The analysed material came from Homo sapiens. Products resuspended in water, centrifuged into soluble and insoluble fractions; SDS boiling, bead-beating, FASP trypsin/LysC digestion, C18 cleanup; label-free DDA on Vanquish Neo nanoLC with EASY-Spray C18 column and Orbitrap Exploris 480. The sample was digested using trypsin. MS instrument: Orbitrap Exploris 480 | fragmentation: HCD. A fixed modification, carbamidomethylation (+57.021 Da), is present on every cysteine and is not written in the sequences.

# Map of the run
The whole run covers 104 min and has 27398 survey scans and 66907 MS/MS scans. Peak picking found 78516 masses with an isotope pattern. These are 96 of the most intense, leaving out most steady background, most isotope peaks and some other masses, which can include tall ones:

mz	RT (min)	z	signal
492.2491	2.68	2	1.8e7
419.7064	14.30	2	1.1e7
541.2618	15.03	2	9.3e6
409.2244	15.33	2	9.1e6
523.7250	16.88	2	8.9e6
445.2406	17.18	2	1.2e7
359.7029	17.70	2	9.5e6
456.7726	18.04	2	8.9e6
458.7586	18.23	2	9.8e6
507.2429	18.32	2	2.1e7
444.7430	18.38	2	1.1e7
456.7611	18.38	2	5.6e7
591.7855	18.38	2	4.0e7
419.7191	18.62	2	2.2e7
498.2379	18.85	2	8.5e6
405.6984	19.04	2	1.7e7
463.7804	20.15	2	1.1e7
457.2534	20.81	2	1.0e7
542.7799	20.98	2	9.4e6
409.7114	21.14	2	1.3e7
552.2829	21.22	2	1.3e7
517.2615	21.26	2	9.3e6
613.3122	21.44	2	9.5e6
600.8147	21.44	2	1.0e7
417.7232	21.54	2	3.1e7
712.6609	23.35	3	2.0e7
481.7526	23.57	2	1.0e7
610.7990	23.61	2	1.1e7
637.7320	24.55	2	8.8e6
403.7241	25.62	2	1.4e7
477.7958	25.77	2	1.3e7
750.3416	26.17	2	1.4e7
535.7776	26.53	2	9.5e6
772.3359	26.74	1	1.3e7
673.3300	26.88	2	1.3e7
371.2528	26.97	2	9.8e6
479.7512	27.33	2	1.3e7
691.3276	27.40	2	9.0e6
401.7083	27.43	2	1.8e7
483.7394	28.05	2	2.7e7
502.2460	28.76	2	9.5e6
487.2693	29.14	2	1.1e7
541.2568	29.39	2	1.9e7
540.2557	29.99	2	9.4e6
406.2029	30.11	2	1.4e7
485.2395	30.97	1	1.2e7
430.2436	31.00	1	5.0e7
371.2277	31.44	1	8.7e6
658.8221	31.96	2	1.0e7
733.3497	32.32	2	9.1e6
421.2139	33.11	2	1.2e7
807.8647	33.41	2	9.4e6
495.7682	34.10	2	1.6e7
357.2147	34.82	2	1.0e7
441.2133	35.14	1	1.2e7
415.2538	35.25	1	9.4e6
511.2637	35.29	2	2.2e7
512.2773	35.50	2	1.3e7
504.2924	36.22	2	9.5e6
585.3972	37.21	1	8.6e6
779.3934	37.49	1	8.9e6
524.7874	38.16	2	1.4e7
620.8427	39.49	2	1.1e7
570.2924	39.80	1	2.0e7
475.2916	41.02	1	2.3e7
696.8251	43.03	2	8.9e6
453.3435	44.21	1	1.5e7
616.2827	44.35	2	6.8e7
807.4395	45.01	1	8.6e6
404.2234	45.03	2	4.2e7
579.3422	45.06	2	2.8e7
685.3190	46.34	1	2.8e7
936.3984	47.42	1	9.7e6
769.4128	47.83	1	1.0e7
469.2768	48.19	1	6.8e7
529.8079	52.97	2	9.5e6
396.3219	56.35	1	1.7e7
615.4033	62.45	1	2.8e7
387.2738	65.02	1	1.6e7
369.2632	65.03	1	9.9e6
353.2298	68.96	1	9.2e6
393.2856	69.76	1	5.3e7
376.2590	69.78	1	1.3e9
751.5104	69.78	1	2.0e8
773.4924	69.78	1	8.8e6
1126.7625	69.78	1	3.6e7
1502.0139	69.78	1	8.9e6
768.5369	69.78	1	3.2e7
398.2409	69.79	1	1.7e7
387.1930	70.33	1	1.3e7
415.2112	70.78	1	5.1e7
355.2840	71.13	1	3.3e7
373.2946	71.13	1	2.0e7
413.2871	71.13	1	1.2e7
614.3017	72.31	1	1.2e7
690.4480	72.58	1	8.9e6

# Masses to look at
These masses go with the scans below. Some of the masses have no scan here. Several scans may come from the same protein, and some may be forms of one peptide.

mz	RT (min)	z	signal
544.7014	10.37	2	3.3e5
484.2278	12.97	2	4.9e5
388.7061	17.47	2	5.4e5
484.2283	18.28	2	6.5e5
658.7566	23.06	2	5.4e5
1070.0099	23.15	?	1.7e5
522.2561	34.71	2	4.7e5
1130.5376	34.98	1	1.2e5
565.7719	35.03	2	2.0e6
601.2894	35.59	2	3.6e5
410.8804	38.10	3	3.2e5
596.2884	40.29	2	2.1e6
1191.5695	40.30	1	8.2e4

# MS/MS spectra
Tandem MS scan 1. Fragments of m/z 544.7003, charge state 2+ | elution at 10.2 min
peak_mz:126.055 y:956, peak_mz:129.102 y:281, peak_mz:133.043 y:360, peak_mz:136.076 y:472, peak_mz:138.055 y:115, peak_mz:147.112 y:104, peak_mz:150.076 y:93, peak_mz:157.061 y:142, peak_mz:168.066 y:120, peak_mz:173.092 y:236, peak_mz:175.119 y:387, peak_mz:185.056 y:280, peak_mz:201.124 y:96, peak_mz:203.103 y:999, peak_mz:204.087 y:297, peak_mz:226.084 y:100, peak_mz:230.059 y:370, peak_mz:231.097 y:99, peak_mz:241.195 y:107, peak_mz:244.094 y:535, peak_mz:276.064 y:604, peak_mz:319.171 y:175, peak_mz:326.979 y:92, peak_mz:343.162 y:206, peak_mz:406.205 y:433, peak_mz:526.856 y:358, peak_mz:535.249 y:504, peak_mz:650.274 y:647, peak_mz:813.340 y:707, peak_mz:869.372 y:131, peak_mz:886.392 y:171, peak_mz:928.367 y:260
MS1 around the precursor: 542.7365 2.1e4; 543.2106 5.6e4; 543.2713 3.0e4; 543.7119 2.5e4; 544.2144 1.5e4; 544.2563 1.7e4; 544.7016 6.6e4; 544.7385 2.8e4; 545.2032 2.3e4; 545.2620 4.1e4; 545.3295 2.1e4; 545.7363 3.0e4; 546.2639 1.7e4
Ions assigned: 175.12 (y1 +R); 319.17 (y3 +SG); 406.21 (y4 +S); 535.25 (y5 +E); 650.27 (y6 +D); 813.34 (y7 +Y); 928.37 (y8 +D); 276.06 (b2 +CD); 133.04 (a1); 136.08 (imm Y)
Leading candidate: CDYDESSGR
Estimated confidence: very high
Other candidates: nothing close

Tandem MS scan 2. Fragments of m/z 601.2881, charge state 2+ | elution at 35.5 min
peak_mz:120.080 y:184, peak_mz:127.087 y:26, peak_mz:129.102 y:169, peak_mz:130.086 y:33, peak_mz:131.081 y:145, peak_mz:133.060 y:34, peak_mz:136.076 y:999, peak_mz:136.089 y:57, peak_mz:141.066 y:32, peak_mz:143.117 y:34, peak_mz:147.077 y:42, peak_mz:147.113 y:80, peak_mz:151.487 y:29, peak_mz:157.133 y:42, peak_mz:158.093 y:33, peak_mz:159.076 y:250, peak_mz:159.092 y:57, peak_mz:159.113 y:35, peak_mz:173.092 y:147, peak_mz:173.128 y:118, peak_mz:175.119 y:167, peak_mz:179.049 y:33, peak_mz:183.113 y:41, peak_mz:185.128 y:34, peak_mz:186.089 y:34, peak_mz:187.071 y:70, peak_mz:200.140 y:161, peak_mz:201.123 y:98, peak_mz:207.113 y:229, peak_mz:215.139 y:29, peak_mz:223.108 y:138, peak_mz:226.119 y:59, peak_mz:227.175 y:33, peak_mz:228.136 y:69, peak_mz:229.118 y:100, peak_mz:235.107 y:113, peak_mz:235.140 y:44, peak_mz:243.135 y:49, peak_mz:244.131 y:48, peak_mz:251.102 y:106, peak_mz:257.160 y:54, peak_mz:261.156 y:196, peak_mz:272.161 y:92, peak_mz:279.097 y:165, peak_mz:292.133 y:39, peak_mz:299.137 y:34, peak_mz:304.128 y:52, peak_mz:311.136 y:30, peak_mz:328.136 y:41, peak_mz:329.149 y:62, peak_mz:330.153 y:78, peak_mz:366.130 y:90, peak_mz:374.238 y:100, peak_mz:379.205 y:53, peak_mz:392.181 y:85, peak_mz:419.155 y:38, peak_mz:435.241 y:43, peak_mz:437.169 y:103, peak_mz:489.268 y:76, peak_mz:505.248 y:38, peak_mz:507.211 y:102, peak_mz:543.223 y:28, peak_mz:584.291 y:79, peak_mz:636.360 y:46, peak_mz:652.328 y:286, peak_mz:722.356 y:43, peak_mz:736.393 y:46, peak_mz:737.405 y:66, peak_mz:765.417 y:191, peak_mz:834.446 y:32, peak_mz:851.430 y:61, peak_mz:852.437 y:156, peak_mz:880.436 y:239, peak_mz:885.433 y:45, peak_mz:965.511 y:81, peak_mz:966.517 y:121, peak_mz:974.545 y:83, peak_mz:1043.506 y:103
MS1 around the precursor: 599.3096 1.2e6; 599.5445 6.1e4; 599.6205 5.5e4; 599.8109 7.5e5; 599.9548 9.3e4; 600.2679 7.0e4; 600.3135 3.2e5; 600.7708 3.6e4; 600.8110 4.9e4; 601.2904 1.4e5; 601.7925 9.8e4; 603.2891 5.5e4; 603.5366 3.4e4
Ions assigned: 147.11 (y1 +K); 261.16 (y2 +N); 374.24 (y3 +L); 489.27 (y4 +D); 652.33 (y5 +Y); 765.42 (y6 +I); 880.44 (y7 +D); 1043.51 (y8 +Y); 159.08 (b2 +AS); 437.17 (b4 +YD); 129.10 (y1-H2O); 130.09 (y1-NH3); 244.13 (y2-NH3); 141.07 (b2-H2O); 304.13 (b3-H2O); 419.16 (b4-H2O); 131.08 (a2); 366.13 (internal SYD); 392.18 (internal YDI); 507.21 (internal DIYD); 136.08 (imm Y)
Leading candidate: ASYDIYDLNK
Estimated confidence: very high
Other candidates: nothing close

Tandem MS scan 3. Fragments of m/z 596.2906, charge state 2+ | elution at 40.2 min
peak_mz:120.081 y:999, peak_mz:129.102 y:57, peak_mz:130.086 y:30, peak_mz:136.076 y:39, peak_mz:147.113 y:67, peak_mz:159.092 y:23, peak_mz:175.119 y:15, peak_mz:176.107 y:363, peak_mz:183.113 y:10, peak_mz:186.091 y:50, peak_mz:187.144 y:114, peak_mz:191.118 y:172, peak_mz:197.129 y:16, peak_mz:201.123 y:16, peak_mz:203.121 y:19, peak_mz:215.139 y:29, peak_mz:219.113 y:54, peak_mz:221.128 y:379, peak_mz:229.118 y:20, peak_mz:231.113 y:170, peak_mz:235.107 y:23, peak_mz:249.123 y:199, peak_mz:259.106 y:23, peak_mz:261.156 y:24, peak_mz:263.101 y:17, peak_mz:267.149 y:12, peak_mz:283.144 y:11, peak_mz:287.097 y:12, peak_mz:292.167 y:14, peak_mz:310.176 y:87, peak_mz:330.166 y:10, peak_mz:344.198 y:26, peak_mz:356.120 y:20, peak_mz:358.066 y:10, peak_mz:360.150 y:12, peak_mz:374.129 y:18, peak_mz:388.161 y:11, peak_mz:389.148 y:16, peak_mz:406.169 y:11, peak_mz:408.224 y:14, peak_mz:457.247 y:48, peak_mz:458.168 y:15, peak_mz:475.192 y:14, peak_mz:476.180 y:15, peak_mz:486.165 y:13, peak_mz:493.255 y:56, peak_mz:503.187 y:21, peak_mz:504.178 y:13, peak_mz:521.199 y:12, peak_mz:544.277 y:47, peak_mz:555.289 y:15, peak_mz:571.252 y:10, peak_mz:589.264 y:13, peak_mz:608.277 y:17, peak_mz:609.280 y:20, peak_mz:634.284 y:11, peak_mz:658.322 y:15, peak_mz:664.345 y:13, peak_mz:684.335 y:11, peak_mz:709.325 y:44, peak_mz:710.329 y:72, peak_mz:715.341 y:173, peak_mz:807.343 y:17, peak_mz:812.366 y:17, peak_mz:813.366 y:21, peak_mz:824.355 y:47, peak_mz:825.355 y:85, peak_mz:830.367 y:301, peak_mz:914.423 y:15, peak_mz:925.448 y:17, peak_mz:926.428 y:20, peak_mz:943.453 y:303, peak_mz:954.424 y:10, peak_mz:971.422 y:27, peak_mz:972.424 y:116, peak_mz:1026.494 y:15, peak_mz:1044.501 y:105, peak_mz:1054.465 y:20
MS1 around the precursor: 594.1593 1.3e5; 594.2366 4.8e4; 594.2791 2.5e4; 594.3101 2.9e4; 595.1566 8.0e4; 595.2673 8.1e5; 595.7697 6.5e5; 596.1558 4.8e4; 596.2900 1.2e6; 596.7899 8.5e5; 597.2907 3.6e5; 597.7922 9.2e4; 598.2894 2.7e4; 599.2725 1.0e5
Ions assigned: 147.11 (y1 +K); 310.18 (y2 +Y); 457.25 (y3 +F); 544.28 (y4 +S); 658.32 (y5 +N); 715.34 (y6 +G); 830.37 (y7 +D); 943.45 (y8 +L); 1044.50 (y9 +T); 249.12 (b2 +FT); 129.10 (y1-H2O); 130.09 (y1-NH3); 292.17 (y2-H2O); 925.45 (y8-H2O); 926.43 (y8-NH3); 1026.49 (y9-H2O); 231.11 (b2-H2O); 344.20 (b3-H2O); 221.13 (a2); 187.14 (internal TL-CO); 197.13 (internal TL-H2O); 201.12 (internal LD-CO); 215.14 (internal TL); 229.12 (internal LD); 235.11 (internal SF); 259.11 (internal GNS); 287.10 (internal DGN); 330.17 (internal TLD); 374.13 (internal DGNS); 406.17 (internal GNSF); 120.08 (imm F); 136.08 (imm Y)
Leading candidate: FTLDGNSFYK
Estimated confidence: very high
Other candidates: nothing close

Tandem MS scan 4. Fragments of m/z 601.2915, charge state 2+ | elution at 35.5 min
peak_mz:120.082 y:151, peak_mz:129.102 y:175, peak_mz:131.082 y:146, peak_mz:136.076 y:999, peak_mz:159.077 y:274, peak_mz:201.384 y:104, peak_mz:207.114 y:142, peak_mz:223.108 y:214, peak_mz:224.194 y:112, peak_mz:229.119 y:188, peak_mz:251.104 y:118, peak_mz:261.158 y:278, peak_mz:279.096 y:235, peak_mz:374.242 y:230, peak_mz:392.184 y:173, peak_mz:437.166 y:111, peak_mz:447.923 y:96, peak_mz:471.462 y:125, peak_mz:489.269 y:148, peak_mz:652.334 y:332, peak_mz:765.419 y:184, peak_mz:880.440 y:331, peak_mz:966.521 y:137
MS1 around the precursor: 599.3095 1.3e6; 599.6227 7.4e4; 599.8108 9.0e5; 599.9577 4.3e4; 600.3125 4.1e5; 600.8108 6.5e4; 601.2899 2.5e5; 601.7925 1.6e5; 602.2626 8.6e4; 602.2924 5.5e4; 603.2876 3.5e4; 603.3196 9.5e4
The same precursor as scan 2 and at about the same time. The peaks in common include scan 2's b2, b4, y2, y3, y4, y5, y6 and y7.
Ions assigned: 261.16 (y2 +NK); 374.24 (y3 +L); 489.27 (y4 +D); 652.33 (y5 +Y); 765.42 (y6 +I); 880.44 (y7 +D); 159.08 (b2 +AS); 437.17 (b4 +YD); 129.10 (y1-H2O); 131.08 (a2); 223.11 (internal SY-CO); 229.12 (internal DI); 251.10 (internal SY); 279.10 (internal YD); 392.18 (internal YDI); 136.08 (imm Y)
Leading candidate: ASYDIYDLNK
Estimated confidence: very high
Other candidates: nothing close

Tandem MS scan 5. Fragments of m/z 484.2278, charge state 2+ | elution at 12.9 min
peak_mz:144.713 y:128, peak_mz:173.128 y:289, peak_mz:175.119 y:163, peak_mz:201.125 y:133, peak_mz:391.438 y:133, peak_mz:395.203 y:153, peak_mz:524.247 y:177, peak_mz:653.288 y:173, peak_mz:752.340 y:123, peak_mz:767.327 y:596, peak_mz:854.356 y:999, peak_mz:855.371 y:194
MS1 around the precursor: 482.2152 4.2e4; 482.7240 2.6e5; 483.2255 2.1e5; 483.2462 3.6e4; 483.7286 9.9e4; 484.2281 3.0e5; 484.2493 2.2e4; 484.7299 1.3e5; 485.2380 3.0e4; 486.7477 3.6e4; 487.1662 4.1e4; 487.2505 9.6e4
Ions assigned: 175.12 (y1 +R); 395.20 (y3 +GY); 524.25 (y4 +E); 653.29 (y5 +E); 767.33 (y6 +N); 854.36 (y7 +S); 201.13 (b2 +IS); 173.13 (a2)
Leading candidate: ISNEEGYR
Estimated confidence: very high
Other candidates: nothing close

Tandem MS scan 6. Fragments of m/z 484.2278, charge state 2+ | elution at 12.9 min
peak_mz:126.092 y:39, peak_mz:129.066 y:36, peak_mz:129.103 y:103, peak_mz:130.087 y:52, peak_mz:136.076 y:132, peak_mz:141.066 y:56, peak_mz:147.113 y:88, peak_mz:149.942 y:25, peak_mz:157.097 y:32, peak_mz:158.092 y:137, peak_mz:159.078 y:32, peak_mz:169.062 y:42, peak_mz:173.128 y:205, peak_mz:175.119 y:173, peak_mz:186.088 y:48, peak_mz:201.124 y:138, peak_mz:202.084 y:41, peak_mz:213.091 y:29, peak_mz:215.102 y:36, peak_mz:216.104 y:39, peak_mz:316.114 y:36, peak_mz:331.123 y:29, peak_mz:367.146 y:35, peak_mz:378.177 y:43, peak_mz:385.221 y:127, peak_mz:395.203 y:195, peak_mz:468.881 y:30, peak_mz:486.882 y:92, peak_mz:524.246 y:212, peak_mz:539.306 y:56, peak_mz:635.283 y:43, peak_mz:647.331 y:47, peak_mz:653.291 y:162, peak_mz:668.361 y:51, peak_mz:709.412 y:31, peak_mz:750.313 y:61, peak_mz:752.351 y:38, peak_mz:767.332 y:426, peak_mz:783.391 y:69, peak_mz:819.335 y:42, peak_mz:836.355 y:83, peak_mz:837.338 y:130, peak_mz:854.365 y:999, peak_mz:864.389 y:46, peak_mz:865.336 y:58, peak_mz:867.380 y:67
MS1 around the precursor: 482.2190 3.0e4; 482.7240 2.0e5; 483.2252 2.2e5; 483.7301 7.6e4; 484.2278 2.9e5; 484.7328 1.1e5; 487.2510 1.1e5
The same precursor as scan 5 and at about the same time. The peaks in common include that scan's b2, y1, y3, y4, y5, y6 and y7.
Ions assigned: 175.12 (y1 +R); 395.20 (y3 +GY); 524.25 (y4 +E); 653.29 (y5 +E); 767.33 (y6 +N); 854.37 (y7 +S); 201.12 (b2 +IS); 158.09 (y1-NH3); 378.18 (y3-NH3); 635.28 (y5-H2O); 750.31 (y6-NH3); 836.36 (y7-H2O); 837.34 (y7-NH3); 173.13 (a2); 202.08 (internal SN); 316.11 (internal EEG); 331.12 (internal SNE); 136.08 (imm Y)
Leading candidate: ISNEEGYR
Estimated confidence: very high
Other candidates: nothing close

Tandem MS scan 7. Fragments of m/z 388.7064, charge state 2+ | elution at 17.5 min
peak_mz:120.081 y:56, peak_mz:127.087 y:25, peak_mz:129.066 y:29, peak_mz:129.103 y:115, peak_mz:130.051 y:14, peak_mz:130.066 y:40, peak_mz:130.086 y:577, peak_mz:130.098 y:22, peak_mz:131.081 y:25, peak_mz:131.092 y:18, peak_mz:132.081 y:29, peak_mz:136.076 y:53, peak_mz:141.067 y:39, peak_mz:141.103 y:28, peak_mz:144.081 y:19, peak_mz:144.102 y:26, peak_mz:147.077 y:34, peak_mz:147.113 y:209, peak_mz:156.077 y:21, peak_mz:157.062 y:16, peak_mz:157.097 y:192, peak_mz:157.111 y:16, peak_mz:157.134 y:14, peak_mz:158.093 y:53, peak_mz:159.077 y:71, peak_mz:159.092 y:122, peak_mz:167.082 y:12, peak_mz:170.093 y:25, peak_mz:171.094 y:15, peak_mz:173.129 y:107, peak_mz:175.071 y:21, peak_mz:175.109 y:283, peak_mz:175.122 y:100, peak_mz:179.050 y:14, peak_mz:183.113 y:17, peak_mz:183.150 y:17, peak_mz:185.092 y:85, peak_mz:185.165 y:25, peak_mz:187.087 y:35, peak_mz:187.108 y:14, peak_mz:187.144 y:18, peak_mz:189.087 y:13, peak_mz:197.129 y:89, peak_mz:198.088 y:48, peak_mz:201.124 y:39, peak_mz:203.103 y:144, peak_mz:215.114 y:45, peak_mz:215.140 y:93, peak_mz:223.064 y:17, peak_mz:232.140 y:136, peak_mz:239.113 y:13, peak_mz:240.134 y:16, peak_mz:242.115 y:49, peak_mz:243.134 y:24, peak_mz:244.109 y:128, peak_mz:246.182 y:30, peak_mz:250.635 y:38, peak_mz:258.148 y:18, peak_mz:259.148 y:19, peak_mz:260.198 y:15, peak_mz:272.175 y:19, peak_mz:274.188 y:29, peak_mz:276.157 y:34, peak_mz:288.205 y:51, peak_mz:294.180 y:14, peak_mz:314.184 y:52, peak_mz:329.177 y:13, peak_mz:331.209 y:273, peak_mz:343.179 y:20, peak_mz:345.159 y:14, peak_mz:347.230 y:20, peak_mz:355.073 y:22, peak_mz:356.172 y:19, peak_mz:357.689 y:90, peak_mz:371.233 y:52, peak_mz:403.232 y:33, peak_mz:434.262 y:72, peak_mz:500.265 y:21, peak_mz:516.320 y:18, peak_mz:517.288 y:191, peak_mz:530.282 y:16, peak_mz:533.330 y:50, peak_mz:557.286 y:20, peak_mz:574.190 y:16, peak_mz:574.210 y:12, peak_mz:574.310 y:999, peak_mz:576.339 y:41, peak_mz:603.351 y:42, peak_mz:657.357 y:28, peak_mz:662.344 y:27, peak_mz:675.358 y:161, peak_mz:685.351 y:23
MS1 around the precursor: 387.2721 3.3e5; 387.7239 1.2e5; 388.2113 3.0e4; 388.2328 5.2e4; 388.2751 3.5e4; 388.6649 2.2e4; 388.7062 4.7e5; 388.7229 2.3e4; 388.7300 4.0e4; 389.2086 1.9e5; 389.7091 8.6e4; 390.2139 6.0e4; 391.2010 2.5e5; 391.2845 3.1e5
Ions assigned: 232.14 (y2 +GR); 331.21 (y3 +V); 517.29 (y4 +W); 259.15 (y4++); 574.31 (y5 +G); 675.36 (y6 +T); 203.10 (b2 +TT); 158.09 (y1-NH3); 215.11 (y2-NH3); 314.18 (y3-NH3); 500.27 (y4-NH3); 250.64 (y4-NH3++); 557.29 (y5-NH3); 329.18 (y6-H2O++); 185.09 (b2-H2O); 242.12 (b3-H2O); 175.11 (a2); 129.10 (internal VG-CO); 131.08 (internal TG-CO); 141.07 (internal TG-H2O); 157.10 (internal VG); 159.08 (internal TG); 244.11 (internal GW); 343.18 (internal GWV); 345.16 (internal TGW); 159.09 (imm W)
Leading candidate: TTGWVGR
Estimated confidence: very high
Other candidates: nothing close

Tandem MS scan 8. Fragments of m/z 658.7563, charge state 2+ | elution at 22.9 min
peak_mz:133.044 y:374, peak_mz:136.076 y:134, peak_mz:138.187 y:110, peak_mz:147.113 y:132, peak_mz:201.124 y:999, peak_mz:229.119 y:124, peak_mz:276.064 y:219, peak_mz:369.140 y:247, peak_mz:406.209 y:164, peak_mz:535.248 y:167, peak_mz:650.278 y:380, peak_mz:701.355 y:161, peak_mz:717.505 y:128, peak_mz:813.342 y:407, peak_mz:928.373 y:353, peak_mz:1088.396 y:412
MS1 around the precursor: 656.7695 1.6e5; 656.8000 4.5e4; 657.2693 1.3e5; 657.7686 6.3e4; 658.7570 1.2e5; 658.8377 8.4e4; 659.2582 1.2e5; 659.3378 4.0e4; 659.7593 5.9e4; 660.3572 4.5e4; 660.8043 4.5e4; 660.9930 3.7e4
Against scan 1, this peptide measures about 228.11 Da heavier. Shared peaks include scan 1's y4, y5, y6, y7 and y8.
Ions assigned: 406.21 (y4); 535.25 (y5 +E); 650.28 (y6 +D); 813.34 (y7 +Y); 928.37 (y8 +D); 1088.40 (y9 +C); 229.12 (b2 +DI); 201.12 (a2); 276.06 (internal CD); 133.04 (imm C(cam)); 136.08 (imm Y)
Leading candidate: DICDYDESSGR
Estimated confidence: very high
Other candidates: nothing close

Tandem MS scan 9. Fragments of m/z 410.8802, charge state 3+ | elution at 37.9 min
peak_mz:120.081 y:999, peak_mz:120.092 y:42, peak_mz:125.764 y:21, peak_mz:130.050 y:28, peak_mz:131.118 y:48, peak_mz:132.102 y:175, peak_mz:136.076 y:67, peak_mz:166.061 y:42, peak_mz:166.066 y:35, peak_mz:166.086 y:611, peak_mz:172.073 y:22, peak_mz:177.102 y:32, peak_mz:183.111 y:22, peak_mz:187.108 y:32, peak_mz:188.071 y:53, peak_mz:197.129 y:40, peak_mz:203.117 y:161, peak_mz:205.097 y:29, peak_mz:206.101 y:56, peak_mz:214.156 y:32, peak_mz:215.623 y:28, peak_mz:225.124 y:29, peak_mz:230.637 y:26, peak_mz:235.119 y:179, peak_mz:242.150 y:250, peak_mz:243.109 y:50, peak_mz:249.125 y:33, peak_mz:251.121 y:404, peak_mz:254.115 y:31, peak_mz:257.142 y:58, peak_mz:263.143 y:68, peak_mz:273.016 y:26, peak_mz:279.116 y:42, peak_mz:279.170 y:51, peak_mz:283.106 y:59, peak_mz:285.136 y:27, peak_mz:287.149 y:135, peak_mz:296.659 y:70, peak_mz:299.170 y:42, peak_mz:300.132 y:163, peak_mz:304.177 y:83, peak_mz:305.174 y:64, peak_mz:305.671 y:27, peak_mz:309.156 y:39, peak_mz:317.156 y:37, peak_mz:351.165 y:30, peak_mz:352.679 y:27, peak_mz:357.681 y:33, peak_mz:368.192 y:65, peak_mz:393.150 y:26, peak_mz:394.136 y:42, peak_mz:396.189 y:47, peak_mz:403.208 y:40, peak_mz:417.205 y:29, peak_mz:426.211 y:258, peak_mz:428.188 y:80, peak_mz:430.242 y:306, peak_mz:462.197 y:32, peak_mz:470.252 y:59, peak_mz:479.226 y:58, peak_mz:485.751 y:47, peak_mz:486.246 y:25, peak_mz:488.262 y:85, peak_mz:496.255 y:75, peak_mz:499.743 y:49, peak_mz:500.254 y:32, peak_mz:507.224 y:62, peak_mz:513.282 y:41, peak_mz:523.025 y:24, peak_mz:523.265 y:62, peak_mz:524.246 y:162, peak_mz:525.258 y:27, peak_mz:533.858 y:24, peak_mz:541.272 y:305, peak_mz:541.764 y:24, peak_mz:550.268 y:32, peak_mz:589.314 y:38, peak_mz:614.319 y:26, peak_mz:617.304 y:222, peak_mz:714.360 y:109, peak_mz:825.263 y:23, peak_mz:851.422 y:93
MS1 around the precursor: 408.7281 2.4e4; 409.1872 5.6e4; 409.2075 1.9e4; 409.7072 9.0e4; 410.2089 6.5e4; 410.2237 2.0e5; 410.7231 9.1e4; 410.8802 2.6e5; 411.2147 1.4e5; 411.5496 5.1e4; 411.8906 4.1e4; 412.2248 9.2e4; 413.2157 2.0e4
Ions assigned: 132.10 (y1 +L); 304.18 (b2 +FR); 488.26 (b4 +PS); 617.30 (b5 +E); 309.16 (b5++); 714.36 (b6 +P); 357.68 (b6++); 851.42 (b7 +H); 426.21 (b7++); 499.74 (b8++ +F); 550.27 (b9++ +T); 287.15 (b2-NH3); 470.25 (b4-H2O); 417.21 (b7-H2O++); 120.08 (imm F)
Leading candidate: FRPSEPHFTL
Estimated confidence: very high
Other candidates: nothing close

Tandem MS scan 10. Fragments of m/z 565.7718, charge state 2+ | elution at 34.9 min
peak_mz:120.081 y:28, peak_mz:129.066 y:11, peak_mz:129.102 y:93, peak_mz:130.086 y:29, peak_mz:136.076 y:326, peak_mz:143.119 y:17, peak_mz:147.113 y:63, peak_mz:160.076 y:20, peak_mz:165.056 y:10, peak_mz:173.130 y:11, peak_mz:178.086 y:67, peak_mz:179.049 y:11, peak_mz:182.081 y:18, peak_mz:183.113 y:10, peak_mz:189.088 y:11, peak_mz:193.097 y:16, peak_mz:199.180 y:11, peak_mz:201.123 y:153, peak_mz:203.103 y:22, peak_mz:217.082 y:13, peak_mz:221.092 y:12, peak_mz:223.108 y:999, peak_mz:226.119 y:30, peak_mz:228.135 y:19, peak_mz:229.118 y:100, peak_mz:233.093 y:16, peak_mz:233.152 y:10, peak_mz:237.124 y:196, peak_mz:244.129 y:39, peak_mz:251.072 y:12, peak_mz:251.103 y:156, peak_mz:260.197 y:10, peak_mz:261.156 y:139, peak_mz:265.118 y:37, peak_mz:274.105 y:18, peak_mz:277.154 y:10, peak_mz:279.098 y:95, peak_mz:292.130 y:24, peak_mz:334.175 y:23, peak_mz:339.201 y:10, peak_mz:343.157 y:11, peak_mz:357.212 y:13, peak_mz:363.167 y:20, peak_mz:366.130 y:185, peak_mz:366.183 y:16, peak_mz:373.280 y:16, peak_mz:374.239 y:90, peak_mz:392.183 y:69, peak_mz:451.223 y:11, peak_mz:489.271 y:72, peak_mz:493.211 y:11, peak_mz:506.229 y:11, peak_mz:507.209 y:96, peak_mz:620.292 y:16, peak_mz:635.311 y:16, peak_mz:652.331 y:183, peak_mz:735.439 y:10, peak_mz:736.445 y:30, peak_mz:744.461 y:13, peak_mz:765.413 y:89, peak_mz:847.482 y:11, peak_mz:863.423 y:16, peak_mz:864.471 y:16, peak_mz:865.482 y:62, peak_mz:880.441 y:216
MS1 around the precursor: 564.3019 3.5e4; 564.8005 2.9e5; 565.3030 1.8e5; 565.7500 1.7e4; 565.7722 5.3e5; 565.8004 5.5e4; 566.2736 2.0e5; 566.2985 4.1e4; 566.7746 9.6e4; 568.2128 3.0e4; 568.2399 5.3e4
Compared with scan 2, this peptide measures about 71.03 Da lighter. The peaks in common include scan 2's y1, y2, y3, y4, y5, y6 and y7. Moved by the same mass: that scan's b4 to 366.13 (b3 here).
Ions assigned: 147.11 (y1 +K); 261.16 (y2 +N); 374.24 (y3 +L); 489.27 (y4 +D); 652.33 (y5 +Y); 765.41 (y6 +I); 880.44 (y7 +D); 251.10 (b2 +SY); 366.13 (b3 +D); 129.10 (y1-H2O); 130.09 (y1-NH3); 244.13 (y2-NH3); 357.21 (y3-NH3); 863.42 (y7-NH3); 233.09 (b2-H2O); 223.11 (a2); 201.12 (internal DI-CO); 228.14 (internal LN); 229.12 (internal DI); 277.15 (internal IY); 279.10 (internal YD); 392.18 (internal YDI); 507.21 (internal DIYD); 136.08 (imm Y)
Leading candidate: SYDIYDLNK
Estimated confidence: very high
Other candidates: nothing close

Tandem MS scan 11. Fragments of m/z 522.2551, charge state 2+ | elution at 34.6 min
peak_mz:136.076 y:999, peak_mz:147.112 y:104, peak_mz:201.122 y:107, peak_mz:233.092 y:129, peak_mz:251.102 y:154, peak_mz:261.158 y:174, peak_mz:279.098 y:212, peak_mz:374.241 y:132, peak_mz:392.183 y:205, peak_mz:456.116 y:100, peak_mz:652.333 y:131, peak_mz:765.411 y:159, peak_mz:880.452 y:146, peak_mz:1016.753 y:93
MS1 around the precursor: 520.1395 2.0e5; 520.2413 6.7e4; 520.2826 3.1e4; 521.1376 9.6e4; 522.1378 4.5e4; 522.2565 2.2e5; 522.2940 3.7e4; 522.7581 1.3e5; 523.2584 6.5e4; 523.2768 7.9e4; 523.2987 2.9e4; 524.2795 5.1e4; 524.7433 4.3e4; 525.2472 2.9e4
Relative to scan 10, the neutral mass is about 87.03 Da lighter. The peaks in common include that scan's y1, y2, y3, y5, y6 and y7. Shifted by that mass: scan 10's b3 to 279.10 (b2 here).
Ions assigned: 147.11 (y1 +K); 261.16 (y2 +N); 374.24 (y3 +L); 652.33 (y5 +YD); 765.41 (y6 +I); 880.45 (y7 +D); 279.10 (b2 +YD); 392.18 (b3 +I); 251.10 (a2); 136.08 (imm Y)
Leading candidate: YDIYDLNK
Estimated confidence: very high
Other candidates: nothing close

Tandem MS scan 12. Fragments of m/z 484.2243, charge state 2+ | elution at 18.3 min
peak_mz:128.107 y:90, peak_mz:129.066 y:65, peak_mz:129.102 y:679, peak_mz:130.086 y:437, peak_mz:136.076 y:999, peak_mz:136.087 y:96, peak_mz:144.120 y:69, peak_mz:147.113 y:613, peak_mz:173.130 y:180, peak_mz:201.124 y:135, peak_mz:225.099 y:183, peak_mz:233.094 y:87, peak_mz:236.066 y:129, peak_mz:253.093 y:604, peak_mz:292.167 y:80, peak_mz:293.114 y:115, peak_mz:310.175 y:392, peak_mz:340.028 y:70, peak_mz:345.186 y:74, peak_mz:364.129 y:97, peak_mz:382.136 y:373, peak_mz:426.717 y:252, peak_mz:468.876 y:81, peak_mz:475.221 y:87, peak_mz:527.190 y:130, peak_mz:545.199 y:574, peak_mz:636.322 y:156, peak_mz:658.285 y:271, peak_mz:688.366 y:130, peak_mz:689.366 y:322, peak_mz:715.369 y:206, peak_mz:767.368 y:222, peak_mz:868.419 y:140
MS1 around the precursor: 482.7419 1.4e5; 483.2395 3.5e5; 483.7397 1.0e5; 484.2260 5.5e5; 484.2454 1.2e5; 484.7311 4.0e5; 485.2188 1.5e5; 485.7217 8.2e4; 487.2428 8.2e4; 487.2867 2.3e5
Ions assigned: 147.11 (y1 +K); 310.18 (y2 +Y); 715.37 (y5 +EYL); 426.72 (y6++ +H); 253.09 (b2 +DH); 382.14 (b3 +E); 545.20 (b4 +Y); 658.29 (b5 +L); 129.10 (y1-H2O); 130.09 (y1-NH3); 292.17 (y2-H2O); 364.13 (b3-H2O); 527.19 (b4-H2O); 225.10 (a2); 475.22 (p-H2O++); 293.11 (internal EY); 136.08 (imm Y)
Leading candidate: DHEYLYK
Estimated confidence: high
Other candidates: nothing close

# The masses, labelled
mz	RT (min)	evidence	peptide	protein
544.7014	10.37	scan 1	CDYDESSGR	DPP4
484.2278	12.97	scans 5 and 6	ISNEEGYR	DPP4
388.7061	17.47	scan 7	TTGWVGR	DPP4
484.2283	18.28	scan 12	DHEYLYK	DPP4
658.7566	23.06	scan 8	DICDYDESSGR	DPP4
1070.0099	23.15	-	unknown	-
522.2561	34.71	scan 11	YDIYDLNK	DPP4
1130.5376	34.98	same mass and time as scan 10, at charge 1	SYDIYDLNK	DPP4
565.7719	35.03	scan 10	SYDIYDLNK	DPP4
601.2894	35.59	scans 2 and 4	ASYDIYDLNK	DPP4
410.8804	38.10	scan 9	FRPSEPHFTL	DPP4
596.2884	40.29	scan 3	FTLDGNSFYK	DPP4
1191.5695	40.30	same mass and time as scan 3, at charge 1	FTLDGNSFYK	DPP4

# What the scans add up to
- Scans 1, 2, 3, 4, 5, 6, 7, 8, 9, 10, 11 and 12: 10 peptides of Dipeptidyl peptidase 4 (DPP4, P27487). These scans cover residues 65-71, 130-139, 326-336, 350-373 and 375-382 of its 766 residues.